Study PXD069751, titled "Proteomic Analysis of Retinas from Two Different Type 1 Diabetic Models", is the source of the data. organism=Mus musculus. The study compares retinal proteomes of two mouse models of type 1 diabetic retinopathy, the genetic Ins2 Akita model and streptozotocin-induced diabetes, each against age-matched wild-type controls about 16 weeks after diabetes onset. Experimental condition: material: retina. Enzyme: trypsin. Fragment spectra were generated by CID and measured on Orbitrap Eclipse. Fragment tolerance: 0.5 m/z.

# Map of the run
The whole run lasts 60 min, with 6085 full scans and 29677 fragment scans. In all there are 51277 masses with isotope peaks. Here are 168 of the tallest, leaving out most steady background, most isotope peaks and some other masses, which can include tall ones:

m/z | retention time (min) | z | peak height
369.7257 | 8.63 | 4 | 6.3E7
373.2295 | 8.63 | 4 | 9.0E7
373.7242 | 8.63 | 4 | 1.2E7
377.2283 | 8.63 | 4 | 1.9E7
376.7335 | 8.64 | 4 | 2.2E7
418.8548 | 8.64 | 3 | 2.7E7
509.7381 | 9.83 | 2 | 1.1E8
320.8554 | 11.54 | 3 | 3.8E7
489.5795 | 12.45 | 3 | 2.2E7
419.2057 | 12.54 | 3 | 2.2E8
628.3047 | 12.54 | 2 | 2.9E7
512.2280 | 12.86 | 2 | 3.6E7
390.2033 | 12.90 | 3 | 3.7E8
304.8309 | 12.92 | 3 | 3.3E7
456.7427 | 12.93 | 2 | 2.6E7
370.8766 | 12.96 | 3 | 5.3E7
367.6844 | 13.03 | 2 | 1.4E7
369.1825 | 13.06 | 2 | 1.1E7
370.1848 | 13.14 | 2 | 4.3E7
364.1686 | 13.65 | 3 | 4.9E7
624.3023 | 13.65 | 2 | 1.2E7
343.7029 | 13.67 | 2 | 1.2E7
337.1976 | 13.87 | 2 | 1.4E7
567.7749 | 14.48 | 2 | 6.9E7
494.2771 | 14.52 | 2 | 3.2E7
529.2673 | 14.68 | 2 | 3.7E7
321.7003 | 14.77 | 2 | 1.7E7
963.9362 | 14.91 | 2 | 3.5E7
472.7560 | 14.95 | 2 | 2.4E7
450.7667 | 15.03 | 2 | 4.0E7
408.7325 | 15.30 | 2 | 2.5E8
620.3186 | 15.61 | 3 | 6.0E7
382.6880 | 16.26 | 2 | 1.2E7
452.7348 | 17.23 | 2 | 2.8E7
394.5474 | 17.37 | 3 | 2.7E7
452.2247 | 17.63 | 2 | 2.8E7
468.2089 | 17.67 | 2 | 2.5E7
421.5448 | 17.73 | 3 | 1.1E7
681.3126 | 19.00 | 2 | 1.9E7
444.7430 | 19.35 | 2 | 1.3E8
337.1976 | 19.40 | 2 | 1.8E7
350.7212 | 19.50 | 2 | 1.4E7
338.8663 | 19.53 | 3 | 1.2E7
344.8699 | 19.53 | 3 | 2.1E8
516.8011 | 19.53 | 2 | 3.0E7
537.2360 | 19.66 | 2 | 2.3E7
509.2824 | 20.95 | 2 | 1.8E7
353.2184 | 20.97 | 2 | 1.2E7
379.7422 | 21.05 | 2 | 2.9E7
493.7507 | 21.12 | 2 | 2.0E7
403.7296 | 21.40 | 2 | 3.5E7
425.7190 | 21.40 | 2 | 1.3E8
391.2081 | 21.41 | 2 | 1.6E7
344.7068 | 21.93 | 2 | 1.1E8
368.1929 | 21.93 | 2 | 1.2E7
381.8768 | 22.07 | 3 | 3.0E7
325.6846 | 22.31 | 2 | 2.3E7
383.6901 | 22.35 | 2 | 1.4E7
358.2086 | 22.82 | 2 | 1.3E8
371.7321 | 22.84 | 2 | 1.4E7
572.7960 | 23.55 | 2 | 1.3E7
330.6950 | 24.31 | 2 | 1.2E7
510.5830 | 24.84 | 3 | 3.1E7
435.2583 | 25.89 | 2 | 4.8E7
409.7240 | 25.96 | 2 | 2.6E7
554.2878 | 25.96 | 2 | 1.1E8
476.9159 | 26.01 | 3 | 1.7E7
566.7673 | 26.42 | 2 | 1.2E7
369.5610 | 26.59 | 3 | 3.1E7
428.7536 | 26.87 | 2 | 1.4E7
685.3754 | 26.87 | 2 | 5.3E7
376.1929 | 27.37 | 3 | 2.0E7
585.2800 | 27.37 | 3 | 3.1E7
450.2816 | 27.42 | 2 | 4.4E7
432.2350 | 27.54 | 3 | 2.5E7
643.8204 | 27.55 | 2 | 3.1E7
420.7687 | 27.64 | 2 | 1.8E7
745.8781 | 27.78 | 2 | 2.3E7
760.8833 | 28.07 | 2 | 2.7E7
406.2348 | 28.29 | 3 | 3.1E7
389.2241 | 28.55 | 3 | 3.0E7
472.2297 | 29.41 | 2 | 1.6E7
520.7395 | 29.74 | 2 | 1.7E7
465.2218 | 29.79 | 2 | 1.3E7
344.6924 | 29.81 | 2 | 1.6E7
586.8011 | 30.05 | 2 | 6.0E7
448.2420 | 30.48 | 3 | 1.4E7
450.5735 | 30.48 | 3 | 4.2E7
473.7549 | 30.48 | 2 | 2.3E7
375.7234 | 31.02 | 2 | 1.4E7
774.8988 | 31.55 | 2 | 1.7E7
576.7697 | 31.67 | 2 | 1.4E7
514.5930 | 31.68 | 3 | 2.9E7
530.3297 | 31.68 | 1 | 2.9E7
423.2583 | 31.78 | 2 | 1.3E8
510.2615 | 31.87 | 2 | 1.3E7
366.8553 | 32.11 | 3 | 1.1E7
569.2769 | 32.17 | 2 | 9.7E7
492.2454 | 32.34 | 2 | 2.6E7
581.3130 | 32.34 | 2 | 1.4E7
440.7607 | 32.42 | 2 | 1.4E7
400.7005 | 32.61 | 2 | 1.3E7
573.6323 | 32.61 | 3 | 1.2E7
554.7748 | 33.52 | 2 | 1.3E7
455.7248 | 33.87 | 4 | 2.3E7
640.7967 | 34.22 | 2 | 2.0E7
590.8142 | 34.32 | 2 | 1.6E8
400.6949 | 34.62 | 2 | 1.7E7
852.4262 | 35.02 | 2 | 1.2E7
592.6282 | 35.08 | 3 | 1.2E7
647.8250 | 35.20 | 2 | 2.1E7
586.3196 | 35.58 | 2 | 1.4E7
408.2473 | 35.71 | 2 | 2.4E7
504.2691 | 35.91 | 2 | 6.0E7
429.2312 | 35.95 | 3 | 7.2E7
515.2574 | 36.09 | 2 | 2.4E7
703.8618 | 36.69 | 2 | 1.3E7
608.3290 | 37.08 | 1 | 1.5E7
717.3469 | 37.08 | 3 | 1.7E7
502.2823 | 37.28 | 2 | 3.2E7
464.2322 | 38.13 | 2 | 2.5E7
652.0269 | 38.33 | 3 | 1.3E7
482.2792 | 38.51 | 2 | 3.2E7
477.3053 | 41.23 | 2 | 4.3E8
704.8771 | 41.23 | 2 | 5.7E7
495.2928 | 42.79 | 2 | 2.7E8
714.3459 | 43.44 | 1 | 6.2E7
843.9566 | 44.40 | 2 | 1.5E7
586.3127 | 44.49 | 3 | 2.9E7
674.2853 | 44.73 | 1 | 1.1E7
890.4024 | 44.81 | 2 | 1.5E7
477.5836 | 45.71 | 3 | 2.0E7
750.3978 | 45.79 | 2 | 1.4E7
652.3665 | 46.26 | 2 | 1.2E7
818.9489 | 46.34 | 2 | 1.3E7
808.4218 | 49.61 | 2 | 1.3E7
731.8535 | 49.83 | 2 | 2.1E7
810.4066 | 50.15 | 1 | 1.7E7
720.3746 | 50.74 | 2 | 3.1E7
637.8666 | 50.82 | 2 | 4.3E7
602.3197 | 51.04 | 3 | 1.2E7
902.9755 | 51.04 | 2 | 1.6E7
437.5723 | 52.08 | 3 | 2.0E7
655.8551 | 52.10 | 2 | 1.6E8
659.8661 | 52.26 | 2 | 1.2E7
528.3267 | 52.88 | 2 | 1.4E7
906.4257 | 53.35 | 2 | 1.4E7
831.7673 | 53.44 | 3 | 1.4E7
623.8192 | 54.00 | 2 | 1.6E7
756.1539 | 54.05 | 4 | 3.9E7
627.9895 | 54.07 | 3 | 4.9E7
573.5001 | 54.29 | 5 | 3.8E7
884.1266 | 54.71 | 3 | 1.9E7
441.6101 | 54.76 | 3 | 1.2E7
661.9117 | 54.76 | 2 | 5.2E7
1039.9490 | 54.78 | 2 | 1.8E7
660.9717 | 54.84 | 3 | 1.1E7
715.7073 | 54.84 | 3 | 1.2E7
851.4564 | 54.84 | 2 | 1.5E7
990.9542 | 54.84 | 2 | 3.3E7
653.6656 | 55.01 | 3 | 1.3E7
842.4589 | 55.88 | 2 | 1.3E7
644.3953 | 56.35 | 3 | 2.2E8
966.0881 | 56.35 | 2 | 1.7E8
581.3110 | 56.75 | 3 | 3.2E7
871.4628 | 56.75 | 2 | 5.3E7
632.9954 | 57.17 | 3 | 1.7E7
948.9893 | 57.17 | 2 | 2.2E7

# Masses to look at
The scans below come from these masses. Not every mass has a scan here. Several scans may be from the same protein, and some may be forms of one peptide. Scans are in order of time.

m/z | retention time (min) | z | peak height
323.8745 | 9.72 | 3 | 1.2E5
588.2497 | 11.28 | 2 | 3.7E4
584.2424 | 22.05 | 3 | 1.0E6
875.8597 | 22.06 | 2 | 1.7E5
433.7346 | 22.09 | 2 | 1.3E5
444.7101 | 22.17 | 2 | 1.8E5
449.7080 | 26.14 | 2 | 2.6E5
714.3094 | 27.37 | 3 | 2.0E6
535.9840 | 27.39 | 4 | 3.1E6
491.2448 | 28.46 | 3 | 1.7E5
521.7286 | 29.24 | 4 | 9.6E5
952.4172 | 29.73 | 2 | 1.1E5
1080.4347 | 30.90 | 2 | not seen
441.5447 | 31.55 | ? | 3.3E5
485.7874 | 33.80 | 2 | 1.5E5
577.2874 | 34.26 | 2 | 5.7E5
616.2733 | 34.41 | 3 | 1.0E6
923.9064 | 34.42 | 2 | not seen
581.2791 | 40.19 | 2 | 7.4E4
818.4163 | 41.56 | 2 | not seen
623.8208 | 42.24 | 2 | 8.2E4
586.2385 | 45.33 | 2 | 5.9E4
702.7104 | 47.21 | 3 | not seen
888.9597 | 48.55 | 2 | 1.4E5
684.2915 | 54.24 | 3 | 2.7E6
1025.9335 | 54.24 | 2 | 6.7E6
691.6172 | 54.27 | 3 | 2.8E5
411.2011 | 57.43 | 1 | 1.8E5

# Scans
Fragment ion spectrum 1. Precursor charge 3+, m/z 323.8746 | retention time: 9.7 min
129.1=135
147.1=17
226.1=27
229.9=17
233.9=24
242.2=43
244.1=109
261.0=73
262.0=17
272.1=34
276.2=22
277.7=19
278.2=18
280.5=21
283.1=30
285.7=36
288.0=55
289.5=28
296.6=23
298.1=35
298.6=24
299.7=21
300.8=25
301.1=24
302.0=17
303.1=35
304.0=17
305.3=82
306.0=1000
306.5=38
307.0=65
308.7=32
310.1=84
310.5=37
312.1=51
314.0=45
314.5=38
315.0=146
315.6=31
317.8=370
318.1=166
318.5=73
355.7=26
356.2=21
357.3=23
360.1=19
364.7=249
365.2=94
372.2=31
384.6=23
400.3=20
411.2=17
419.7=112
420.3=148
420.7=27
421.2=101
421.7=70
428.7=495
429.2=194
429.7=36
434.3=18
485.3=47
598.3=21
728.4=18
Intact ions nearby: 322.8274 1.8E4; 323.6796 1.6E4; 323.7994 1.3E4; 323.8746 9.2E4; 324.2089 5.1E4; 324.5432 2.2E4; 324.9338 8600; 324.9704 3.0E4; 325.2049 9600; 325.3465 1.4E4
Shortlist:
1) IKDQLKPK (0.99)
Source protein: Prominin-1 (Prom1, O54990)
Peak assignments: 244.1: y2, 372.2: y3, 728.4: y6, 364.7: y6++, 428.7: y7++, 242.2: b2, 357.3: b3, 598.3: b5, 129.1: y1-H2O, 419.7: y7-H2O++, 317.8: parent-H2O+++

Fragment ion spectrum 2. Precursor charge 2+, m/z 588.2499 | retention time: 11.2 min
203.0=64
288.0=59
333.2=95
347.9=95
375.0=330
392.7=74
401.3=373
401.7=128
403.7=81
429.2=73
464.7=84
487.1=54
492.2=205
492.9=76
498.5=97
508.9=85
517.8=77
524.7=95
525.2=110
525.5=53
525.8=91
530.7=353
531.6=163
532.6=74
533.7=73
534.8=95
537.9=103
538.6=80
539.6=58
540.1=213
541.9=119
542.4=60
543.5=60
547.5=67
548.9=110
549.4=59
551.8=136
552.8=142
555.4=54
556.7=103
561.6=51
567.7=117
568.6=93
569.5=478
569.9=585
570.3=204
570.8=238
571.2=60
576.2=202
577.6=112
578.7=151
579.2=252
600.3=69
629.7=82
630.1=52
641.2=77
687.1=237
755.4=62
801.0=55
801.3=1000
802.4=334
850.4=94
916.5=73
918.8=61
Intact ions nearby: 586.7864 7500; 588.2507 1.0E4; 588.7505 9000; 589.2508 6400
Shortlist:
1) DSGDPQGDAGTR (0.99)
Source protein: Nucleoredoxin-like protein 1 (Nxnl1, Q8VC33)
Peak assignments: 333.2: y3, 576.2: y6, 801.3: y8, 401.3: y8++, 916.5: y9, 530.7: y11++, 203.0: b2, 375.0: b4, 600.3: b6, 579.2: parent-H2O++, 802.4: y8 M+1

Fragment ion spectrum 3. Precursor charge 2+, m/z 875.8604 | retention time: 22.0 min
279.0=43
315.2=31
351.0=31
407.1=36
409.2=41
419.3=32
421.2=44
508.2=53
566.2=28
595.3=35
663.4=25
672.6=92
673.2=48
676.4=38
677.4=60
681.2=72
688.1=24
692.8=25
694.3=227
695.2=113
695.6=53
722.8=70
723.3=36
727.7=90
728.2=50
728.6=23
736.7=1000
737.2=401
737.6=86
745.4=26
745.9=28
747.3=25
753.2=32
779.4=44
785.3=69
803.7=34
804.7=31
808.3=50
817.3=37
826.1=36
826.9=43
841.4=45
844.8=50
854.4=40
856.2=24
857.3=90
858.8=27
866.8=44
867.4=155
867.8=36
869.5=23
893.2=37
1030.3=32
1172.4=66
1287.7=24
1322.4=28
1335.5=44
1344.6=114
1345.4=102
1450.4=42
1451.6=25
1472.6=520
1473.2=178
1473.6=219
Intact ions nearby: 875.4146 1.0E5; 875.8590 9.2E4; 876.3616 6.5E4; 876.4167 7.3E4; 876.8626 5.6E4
Shortlist:
1) HYEC[Carbamidomethyl]STDHSNLQPY (0.99)
Source protein: Gamma-crystallin E (Cryge, Q03740) (or a close relative)
Peak assignments: 279.0: y2, 407.1: y3, 677.4: b5, 893.2: b7, 1030.3: b8, 1344.6: b11, 672.6: b11++, 1472.6: b12, 736.7: b12++, 841.4: y7-NH3, 1345.4: b11 M+1

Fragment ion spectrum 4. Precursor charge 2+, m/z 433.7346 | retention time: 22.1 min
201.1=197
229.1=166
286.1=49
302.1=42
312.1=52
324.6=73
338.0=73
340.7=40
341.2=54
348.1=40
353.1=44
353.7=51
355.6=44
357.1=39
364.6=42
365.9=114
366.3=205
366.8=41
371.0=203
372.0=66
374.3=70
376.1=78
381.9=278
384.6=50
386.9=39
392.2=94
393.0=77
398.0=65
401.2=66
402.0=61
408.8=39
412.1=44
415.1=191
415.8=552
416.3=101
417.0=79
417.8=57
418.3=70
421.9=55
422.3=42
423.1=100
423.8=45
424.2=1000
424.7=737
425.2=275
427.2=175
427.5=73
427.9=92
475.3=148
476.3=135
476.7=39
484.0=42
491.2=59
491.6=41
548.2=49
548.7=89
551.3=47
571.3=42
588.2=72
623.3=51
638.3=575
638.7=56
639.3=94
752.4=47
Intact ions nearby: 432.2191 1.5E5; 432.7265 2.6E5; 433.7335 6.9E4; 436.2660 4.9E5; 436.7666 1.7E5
Shortlist:
1) DLYVQTK (0.70)
Source protein: Arrestin-C (Arr3, Q9EQP6), if the peptide is right
Peak assignments: 475.3: y4, 638.3: y5, 229.1: b2, 392.2: b3, 491.2: b4, 201.1: a2, 424.7: parent-H2O++

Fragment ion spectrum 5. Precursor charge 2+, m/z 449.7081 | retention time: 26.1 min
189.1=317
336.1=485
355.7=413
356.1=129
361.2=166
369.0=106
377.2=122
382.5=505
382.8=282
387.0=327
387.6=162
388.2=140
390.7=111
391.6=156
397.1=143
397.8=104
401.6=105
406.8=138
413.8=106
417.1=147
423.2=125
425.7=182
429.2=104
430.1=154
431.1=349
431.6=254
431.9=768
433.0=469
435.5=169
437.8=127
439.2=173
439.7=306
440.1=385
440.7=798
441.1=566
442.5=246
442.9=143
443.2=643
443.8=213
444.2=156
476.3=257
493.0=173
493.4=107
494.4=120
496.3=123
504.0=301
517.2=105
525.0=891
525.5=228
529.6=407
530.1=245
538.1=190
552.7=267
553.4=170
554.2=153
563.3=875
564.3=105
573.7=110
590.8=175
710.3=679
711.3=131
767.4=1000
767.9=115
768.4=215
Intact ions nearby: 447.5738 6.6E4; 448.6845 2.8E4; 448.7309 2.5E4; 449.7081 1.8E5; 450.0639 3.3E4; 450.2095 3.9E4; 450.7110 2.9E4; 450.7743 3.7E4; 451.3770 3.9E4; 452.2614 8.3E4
Shortlist:
1) MGFSDSVR (0.98)
Source protein: Gamma-crystallin E (Cryge, Q03740) (or a close relative)
Peak assignments: 361.2: y3, 476.3: y4, 563.3: y5, 710.3: y6, 355.7: y6++, 767.4: y7, 189.1: b2, 336.1: b3, 423.2: b4, 440.7: parent-H2O++, 564.3: y5 M+1, 711.3: y6 M+1

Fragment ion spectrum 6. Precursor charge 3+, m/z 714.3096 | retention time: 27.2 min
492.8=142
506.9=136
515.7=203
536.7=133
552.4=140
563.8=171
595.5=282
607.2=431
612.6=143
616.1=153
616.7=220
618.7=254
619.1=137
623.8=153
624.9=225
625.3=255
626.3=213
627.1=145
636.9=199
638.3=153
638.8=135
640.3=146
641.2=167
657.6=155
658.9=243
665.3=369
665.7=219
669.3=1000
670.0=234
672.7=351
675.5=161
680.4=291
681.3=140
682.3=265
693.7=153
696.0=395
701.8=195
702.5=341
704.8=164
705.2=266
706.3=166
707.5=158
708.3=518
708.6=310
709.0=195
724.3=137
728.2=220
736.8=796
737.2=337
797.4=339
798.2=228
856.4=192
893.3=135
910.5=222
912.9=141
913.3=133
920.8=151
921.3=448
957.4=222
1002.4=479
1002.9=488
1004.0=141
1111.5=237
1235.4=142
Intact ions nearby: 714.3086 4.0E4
Compared with scan 3, the neutral mass is about 390.20 Da heavier. Recurring here: scan 3's b7, b11++ and b12++. Shifted by that mass: scan 3's y2 to 669.3 (y5 here), y3 to 797.4 (y6 here).
Shortlist:
1) HYEC[Carbamidomethyl]STDHSNLQPYFSR (0.99)
Source protein: Gamma-crystallin E (Cryge, Q03740) (or a close relative)
Peak assignments: 669.3: y5, 797.4: y6, 910.5: y7, 1111.5: y9, 624.9: y10++, 682.3: y11++, 856.4: y14++, 921.3: y15++, 1002.9: y16++, 893.3: b7, 515.7: b8++, 672.7: b11++, 736.8: b12++, 607.2: b10-H2O++, 708.3: parent-H2O+++

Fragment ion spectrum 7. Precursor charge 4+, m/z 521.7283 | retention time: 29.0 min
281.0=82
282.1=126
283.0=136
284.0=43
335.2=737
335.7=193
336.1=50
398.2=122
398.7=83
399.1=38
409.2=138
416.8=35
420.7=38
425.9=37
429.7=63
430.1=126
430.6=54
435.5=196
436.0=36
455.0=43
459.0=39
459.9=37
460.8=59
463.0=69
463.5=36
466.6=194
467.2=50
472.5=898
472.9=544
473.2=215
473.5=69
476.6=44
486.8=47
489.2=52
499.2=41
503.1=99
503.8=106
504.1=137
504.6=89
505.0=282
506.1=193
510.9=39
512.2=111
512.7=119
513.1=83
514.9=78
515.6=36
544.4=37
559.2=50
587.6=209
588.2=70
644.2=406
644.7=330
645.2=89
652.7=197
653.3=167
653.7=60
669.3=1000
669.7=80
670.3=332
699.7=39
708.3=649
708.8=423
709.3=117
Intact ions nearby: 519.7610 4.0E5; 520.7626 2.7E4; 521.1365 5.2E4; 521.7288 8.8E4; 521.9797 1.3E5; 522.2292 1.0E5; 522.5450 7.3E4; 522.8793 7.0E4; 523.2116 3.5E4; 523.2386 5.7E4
Compared with scan 6, this peptide measures about 57.02 Da lighter. Shared peaks include that scan's y5. Moved by the same mass, divided by the ion's charge: that scan's b11++ to 644.2, b12++ to 708.3.
Shortlist:
1) HYECSTDHSNLQPYFSR (0.99)
Source protein: Gamma-crystallin E (Cryge, Q03740) (or a close relative)
Peak assignments: 409.2: y3, 669.3: y5, 335.2: y5++, 512.7: y8++, 430.1: b3, 587.6: b10++, 644.2: b11++, 708.3: b12++, 472.5: b12+++, 283.0: b2-H2O

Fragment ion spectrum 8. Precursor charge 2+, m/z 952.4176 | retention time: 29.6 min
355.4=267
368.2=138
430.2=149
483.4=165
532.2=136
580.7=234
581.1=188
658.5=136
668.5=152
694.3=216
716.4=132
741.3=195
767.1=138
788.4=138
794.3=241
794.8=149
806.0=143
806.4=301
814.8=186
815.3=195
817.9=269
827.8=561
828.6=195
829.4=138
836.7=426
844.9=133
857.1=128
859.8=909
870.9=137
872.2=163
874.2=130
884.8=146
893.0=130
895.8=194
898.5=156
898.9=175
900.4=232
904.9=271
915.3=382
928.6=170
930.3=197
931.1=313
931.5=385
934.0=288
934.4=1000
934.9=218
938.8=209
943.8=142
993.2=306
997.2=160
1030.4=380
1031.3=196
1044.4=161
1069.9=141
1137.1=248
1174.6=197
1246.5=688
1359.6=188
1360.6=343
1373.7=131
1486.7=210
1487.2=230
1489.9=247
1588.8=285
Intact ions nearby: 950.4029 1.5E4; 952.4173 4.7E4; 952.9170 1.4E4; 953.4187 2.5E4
Shortlist:
1) GQMVEITDDC[Carbamidomethyl]SHLQDR (0.99)
Source protein: Gamma-crystallin E (Cryge, Q03740) (or a close relative)
Peak assignments: 668.5: y5, 915.3: y7, 1030.4: y8, 1246.5: y10, 1359.6: y11, 794.3: y13++, 859.8: y14++, 658.5: b6, 1373.7: b12, 1486.7: b13, 741.3: b7-H2O, 1031.3: y8 M+1

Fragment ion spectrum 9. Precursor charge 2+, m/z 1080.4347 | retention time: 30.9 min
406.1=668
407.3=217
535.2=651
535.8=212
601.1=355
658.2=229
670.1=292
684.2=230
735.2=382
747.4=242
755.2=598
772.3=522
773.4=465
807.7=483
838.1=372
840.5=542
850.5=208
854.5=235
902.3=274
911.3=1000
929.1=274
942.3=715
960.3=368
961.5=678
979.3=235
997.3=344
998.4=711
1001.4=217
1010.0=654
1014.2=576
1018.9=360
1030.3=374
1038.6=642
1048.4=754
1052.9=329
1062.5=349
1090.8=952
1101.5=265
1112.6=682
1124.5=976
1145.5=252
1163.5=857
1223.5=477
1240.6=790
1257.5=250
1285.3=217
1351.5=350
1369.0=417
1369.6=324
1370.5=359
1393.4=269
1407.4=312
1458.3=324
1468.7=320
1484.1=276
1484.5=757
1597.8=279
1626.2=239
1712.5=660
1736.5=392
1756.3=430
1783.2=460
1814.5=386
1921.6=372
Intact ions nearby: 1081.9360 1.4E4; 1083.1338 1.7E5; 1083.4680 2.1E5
Shortlist:
1) GGTMTDLDEQDDESMETTGK (0.99)
Source protein: SWI/SNF complex subunit SMARCC2 (Smarcc2, Q6PDG5)
Peak assignments: 406.1: y4, 535.2: y5, 997.3: y9, 1112.6: y10, 1240.6: y11, 1369.6: y12, 1484.5: y13, 1597.8: y14, 1712.5: y15, 1048.4: b10, 1163.5: b11, 1407.4: b13, 979.3: y9-H2O, 658.2: b7-H2O, 902.3: b9-H2O, 1030.3: b10-H2O, 1145.5: b11-H2O

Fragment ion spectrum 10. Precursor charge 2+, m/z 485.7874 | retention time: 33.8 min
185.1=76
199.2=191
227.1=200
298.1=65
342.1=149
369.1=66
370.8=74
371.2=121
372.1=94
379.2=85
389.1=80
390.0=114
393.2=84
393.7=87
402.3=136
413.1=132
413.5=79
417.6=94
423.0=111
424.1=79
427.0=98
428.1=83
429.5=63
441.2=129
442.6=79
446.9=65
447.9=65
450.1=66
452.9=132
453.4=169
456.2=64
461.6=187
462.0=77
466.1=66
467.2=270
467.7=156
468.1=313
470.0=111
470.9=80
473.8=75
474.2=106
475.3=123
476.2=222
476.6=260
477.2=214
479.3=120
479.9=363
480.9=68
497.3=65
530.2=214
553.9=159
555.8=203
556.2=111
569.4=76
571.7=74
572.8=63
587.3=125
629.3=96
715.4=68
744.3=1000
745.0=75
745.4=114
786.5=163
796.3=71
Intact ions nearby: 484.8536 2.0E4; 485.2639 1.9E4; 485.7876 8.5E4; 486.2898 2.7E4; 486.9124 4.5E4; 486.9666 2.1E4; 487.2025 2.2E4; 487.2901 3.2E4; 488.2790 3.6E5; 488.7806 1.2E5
Shortlist:
1) LLDVQNIR (0.99)
Source protein: Prominin-1 (Prom1, O54990)
Peak assignments: 402.3: y3, 530.2: y4, 629.3: y5, 744.3: y6, 227.1: b2, 342.1: b3, 441.2: b4, 569.4: b5, 796.3: b7, 199.2: a2, 476.6: parent-H2O++

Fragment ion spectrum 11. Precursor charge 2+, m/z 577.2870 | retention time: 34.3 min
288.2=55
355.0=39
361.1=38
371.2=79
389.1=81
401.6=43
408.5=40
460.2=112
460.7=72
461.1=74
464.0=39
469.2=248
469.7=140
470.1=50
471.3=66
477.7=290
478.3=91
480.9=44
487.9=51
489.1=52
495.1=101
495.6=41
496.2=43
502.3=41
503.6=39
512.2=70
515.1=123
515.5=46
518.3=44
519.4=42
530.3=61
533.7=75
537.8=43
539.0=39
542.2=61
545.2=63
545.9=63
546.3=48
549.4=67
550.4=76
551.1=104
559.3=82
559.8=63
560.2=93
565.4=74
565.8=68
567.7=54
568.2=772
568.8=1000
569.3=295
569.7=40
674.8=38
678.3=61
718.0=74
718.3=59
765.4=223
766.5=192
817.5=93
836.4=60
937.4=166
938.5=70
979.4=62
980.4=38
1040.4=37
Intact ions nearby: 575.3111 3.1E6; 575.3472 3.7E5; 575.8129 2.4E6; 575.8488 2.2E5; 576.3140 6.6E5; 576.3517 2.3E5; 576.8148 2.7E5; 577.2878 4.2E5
Shortlist:
1) ICTASENFLR (0.99)
Source protein: Neuronal membrane glycoprotein M6-a (Gpm6a, P35802)
Peak assignments: 288.2: y2, 549.4: y4, 678.3: y5, 765.4: y6, 836.4: y7, 937.4: y8, 469.2: y8++, 1040.4: y9, 389.1: b4, 979.4: b9, 460.2: y8-H2O++, 371.2: b4-H2O, 361.1: a4, 568.2: parent-H2O++, 938.5: y8 M+1, 980.4: b9 M+1

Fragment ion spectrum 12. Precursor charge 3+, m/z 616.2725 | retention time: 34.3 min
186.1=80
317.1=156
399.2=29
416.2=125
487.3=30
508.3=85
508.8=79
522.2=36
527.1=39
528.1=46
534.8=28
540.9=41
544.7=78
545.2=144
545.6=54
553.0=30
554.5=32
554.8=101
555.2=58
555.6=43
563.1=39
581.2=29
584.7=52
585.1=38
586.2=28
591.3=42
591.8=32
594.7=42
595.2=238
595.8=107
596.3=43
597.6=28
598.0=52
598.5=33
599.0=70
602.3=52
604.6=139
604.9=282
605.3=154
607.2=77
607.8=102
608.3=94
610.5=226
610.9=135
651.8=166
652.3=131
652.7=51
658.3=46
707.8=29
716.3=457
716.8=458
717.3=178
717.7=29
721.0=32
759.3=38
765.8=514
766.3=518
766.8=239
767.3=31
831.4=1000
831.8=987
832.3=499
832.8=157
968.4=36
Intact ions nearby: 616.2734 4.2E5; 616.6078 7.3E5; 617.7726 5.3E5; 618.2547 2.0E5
Shortlist:
1) GQMVEITDDCSHLQDR (0.90)
Source protein: Gamma-crystallin E (Cryge, Q03740) (or a close relative)
Peak assignments: 487.3: y8++, 544.7: y9++, 595.2: y10++, 651.8: y11++, 716.8: y12++, 766.3: y13++, 831.4: y14++, 554.8: y14+++, 186.1: b2, 317.1: b3, 416.2: b4, 545.2: b5, 658.3: b6, 759.3: b7, 399.2: b4-NH3, 610.5: parent-H2O+++

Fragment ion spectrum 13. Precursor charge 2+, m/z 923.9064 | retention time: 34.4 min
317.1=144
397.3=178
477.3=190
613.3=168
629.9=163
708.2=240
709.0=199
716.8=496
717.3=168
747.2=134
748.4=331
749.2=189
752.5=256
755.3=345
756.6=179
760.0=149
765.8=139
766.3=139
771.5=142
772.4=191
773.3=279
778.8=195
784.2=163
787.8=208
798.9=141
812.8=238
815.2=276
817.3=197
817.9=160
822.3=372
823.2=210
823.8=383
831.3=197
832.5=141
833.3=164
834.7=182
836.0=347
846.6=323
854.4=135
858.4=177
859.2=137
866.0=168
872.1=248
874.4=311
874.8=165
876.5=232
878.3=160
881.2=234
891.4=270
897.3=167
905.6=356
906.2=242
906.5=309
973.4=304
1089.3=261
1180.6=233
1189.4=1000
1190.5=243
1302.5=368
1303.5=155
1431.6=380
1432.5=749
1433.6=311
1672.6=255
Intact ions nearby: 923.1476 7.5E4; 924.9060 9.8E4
The same neutral mass as scan 12, at another charge and at about the same time. Shared peaks include that scan's b3, y13++ and y14++.
Shortlist:
1) GQMVEITDDCSHLQDR (0.99)
Source protein: Gamma-crystallin E (Cryge, Q03740) (or a close relative)
Peak assignments: 755.3: y6, 858.4: y7, 973.4: y8, 1189.4: y10, 1302.5: y11, 1431.6: y12, 766.3: y13++, 831.3: y14++, 317.1: b3, 874.4: b8, 1672.6: b15, 1190.5: y10 M+1, 1303.5: y11 M+1

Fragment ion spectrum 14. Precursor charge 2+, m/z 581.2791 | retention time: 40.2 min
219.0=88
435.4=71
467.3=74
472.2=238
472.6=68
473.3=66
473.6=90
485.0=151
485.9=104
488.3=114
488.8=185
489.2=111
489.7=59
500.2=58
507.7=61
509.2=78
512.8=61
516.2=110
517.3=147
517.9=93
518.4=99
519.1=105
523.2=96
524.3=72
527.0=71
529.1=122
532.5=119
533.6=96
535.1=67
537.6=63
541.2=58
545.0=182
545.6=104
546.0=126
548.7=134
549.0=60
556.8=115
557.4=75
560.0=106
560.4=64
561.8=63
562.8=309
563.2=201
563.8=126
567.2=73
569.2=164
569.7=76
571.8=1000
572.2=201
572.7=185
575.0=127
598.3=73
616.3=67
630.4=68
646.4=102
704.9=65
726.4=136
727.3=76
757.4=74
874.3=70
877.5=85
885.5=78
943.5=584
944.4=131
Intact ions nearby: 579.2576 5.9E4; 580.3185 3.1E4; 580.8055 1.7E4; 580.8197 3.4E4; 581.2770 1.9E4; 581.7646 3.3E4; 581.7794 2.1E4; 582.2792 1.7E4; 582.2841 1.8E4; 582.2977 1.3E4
Shortlist:
1) FAGC[Carbamidomethyl]QYFLR (0.99)
Source protein: Gamma-crystallin E (Cryge, Q03740) (or a close relative)
Peak assignments: 435.4: y3, 598.3: y4, 726.4: y5, 943.5: y7, 472.2: y7++, 507.7: y8++, 219.0: b2, 874.3: b7, 572.2: parent-H2O++, 944.4: y7 M+1

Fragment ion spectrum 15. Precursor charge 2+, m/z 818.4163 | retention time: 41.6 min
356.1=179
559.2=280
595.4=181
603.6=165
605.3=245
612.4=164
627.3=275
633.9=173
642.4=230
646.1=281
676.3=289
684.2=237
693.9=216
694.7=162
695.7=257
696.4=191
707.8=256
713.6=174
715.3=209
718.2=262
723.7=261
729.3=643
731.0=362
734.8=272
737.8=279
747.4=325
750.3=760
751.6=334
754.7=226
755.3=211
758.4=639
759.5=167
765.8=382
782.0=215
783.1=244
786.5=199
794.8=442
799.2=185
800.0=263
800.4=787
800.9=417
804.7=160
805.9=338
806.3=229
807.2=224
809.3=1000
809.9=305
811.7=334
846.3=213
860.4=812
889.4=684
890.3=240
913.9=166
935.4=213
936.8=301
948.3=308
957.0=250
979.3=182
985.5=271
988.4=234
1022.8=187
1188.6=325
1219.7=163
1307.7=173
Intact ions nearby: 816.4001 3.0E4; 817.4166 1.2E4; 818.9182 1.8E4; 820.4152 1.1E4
Shortlist:
1) [Acetyl]-SSTVAASTMPVSVAASK (0.90)
Source protein: Photoreceptor-specific nuclear receptor (Nr2e3, Q9QXZ7)
Peak assignments: 758.4: y8, 889.4: y9, 1219.7: y13, 559.2: b6, 646.1: b7, 747.4: b8, 729.3: b8-H2O, 860.4: b9-H2O, 809.3: parent-H2O++, 759.5: y8 M+1, 890.3: y9 M+1

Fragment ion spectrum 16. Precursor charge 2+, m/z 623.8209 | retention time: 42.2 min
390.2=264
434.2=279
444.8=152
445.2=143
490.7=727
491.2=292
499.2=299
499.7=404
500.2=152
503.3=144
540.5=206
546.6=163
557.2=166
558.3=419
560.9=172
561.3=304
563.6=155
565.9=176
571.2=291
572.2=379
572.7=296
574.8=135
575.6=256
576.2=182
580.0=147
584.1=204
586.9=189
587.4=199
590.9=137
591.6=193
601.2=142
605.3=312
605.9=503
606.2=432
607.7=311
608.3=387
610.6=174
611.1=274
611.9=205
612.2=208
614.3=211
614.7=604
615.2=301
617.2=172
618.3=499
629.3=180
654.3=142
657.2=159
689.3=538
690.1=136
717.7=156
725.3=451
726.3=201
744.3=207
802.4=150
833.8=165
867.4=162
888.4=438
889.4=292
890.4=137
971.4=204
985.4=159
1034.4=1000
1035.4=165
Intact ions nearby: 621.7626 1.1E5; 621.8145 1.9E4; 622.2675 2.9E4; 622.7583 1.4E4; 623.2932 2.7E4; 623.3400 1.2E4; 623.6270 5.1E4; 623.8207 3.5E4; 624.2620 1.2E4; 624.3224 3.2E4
Shortlist:
1) VLCELADLQDK (0.99)
Source protein: T-complex protein 1 subunit alpha (Tcp1, P11983)
Peak assignments: 390.2: y3, 503.3: y4, 618.3: y5, 689.3: y6, 802.4: y7, 1034.4: y9, 445.2: b4, 558.3: b5, 629.3: b6, 744.3: b7, 985.4: b9, 614.7: parent-H2O++, 1035.4: y9 M+1

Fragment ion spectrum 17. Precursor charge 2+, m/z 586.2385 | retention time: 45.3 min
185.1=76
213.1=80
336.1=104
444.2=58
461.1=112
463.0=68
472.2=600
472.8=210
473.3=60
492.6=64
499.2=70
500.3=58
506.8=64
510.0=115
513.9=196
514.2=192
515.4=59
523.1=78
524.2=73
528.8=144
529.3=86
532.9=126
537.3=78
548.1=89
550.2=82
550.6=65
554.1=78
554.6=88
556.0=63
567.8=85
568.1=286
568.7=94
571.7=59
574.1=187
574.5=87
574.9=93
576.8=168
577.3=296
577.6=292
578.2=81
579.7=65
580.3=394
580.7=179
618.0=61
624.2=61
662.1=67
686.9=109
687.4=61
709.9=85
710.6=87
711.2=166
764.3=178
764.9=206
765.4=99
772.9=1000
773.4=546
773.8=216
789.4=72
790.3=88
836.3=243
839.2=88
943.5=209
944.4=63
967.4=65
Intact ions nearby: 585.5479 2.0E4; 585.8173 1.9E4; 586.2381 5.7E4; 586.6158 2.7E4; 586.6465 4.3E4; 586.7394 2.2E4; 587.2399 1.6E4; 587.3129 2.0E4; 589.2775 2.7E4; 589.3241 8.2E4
Shortlist:
1) GDYPDYQQW (0.60)
Source protein: Gamma-crystallin E (Cryge, Q03740) (or a close relative), if the peptide is right
Peak assignments: 461.1: y3, 624.2: y4, 836.3: y6, 336.1: b3, 548.1: b5, 711.2: b6, 839.2: b7, 967.4: b8, 444.2: y3-NH3, 577.3: parent-H2O++

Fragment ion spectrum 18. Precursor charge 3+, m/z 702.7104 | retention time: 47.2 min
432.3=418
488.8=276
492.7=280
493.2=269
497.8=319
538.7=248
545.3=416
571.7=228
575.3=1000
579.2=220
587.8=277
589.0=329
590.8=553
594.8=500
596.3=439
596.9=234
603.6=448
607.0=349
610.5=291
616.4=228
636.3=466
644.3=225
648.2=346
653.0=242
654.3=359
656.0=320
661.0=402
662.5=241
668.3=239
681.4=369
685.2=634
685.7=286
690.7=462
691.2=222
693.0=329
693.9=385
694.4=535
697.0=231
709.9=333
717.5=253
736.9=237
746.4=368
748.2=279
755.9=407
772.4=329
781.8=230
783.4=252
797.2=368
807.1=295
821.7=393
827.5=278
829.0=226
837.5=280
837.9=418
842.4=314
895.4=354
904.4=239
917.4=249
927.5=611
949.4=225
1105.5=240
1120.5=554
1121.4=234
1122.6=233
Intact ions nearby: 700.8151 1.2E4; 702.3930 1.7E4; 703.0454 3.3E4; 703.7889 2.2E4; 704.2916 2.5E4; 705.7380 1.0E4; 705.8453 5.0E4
Shortlist:
1) QVAPAEPTSIQGPLTALQER (0.90)
Source protein: Arrestin-C (Arr3, Q9EQP6)
Peak assignments: 432.3: y3, 545.3: y4, 616.4: y5, 717.5: y6, 927.5: y8, 755.9: y14++, 904.4: y17++, 596.3: b6, 497.8: b10++, 590.8: b12++, 746.4: b15++, 781.8: b16++, 837.9: b17++, 579.2: b6-NH3, 488.8: b10-H2O++, 736.9: b15-H2O++, 829.0: b17-H2O++, 697.0: parent-H2O+++

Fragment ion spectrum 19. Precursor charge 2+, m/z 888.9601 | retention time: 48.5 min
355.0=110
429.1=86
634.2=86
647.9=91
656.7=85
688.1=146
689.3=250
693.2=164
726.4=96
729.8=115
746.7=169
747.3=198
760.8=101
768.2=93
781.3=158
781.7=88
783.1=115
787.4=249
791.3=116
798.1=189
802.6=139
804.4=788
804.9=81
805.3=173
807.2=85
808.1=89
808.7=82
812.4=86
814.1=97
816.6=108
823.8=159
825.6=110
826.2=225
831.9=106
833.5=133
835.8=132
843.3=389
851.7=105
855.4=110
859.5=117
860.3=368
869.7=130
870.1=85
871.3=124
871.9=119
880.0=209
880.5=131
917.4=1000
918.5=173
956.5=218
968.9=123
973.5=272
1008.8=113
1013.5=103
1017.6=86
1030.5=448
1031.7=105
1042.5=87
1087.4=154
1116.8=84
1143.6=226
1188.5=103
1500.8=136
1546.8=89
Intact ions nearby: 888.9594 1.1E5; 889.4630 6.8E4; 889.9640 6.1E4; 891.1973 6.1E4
Shortlist:
1) YINENLIINTDELGR (0.99)
Source protein: T-complex protein 1 subunit alpha (Tcp1, P11983)
Peak assignments: 804.4: y7, 917.4: y8, 1030.5: y9, 1143.6: y10, 1500.8: y13, 634.2: b5, 747.3: b6, 860.3: b7, 973.5: b8, 1188.5: b10, 787.4: y7-NH3, 1013.5: y9-NH3, 843.3: b7-NH3, 956.5: b8-NH3, 880.0: parent-H2O++, 918.5: y8 M+1, 1031.7: y9 M+1

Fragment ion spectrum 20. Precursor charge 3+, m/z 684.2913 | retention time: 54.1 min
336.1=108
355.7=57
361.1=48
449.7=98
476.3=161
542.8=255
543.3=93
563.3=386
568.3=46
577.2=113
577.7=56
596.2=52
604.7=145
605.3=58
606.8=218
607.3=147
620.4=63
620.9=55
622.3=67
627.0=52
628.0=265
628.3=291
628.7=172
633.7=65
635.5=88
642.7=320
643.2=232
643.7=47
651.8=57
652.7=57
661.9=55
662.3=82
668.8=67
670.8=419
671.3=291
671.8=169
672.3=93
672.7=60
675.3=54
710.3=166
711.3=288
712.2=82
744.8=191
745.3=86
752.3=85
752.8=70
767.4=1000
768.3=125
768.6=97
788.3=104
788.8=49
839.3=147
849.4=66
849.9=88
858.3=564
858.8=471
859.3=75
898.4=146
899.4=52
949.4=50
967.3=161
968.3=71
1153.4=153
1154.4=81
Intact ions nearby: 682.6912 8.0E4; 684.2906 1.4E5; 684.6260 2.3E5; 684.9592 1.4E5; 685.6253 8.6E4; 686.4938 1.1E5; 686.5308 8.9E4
Against scan 5, the neutral mass is about 1152.45 Da heavier. The peaks in common include that scan's y3, y4, y5, y6, y6++ and y7.
Shortlist:
1) GDYPDYQQWMGFSDSVR (0.99)
Source protein: Gamma-crystallin E (Cryge, Q03740) (or a close relative)
Peak assignments: 361.1: y3, 476.3: y4, 563.3: y5, 710.3: y6, 355.7: y6++, 767.4: y7, 898.4: y8, 449.7: y8++, 542.8: y9++, 606.8: y10++, 670.8: y11++, 752.3: y12++, 858.3: y14++, 336.1: b3, 711.3: b6, 839.3: b7, 967.3: b8, 1153.4: b9, 577.2: b9++, 642.7: b10++, 744.8: b12++, 788.3: b13++, 661.9: y11-H2O++, 849.4: y14-H2O++, 949.4: b8-H2O, 568.3: b9-H2O++, 712.2: b6 M+1, 768.3: y7 M+1, 899.4: y8 M+1, 968.3: b8 M+1, 1154.4: b9 M+1

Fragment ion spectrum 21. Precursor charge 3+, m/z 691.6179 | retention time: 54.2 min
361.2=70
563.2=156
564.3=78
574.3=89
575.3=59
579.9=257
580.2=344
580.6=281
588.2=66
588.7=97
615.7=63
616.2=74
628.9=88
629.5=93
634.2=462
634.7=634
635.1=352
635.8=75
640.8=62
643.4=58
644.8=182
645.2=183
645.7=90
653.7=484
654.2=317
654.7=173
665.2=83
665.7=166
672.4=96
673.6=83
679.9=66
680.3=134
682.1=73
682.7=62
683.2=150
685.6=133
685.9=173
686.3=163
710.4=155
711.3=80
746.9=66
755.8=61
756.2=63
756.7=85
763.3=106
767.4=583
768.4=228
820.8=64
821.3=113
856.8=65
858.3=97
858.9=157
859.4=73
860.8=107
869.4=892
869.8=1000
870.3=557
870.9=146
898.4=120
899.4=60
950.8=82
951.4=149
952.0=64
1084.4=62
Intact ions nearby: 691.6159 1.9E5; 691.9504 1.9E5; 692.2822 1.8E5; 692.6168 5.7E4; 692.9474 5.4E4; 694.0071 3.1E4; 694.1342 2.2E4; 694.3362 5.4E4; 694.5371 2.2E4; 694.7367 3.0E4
Shortlist: no peptide assigned

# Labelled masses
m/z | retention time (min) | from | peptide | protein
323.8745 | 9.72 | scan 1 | IKDQLKPK | Prom1
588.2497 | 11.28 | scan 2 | DSGDPQGDAGTR | Nxnl1
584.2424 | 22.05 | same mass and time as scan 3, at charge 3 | HYEC[Carbamidomethyl]STDHSNLQPY | Cryge (or a close relative)
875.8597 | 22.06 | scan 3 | HYEC[Carbamidomethyl]STDHSNLQPY | Cryge (or a close relative)
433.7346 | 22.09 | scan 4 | DLYVQTK (uncertain) | Arr3, if the peptide is right
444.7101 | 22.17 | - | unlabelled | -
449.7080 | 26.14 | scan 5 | MGFSDSVR | Cryge (or a close relative)
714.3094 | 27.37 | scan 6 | HYEC[Carbamidomethyl]STDHSNLQPYFSR | Cryge (or a close relative)
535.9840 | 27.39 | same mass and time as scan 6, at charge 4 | HYEC[Carbamidomethyl]STDHSNLQPYFSR | Cryge (or a close relative)
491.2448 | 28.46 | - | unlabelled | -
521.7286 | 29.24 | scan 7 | HYECSTDHSNLQPYFSR | Cryge (or a close relative)
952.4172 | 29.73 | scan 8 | GQMVEITDDC[Carbamidomethyl]SHLQDR | Cryge (or a close relative)
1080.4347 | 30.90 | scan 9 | GGTMTDLDEQDDESMETTGK | Smarcc2
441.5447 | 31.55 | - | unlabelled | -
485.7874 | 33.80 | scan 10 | LLDVQNIR | Prom1
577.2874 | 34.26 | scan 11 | ICTASENFLR | Gpm6a
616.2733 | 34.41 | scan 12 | GQMVEITDDCSHLQDR | Cryge (or a close relative)
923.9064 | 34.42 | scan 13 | GQMVEITDDCSHLQDR | Cryge (or a close relative)
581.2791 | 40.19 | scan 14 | FAGC[Carbamidomethyl]QYFLR | Cryge (or a close relative)
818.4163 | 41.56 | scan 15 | [Acetyl]-SSTVAASTMPVSVAASK | Nr2e3
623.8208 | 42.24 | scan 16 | VLCELADLQDK | Tcp1
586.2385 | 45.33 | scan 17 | GDYPDYQQW (uncertain) | Cryge (or a close relative), if the peptide is right
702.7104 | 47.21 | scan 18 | QVAPAEPTSIQGPLTALQER | Arr3
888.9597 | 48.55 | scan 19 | YINENLIINTDELGR | Tcp1
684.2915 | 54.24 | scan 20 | GDYPDYQQWMGFSDSVR | Cryge (or a close relative)
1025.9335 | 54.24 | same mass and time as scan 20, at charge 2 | GDYPDYQQWMGFSDSVR | Cryge (or a close relative)
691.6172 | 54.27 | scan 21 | unlabelled | -
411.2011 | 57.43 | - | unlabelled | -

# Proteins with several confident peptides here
- Scans 1 and 10: 2 peptides of Prominin-1 (Prom1, O54990). These scans cover residues 242-249 and 673-680 of its 867 residues.
- Scans 3, 5, 6, 7, 8, 12, 13, 14 and 20: 6 peptides of Gamma-crystallin E (Cryge, Q03740). These scans cover residues 16-32, 51-59, 61-77 and 100-115 of its 174 residues. Each could also come from a close relative. Scan 17 may belong here too.
- Scans 16 and 19: 2 peptides of T-complex protein 1 subunit alpha (Tcp1, P11983). These scans cover residues 74-84 and 131-145 of its 556 residues.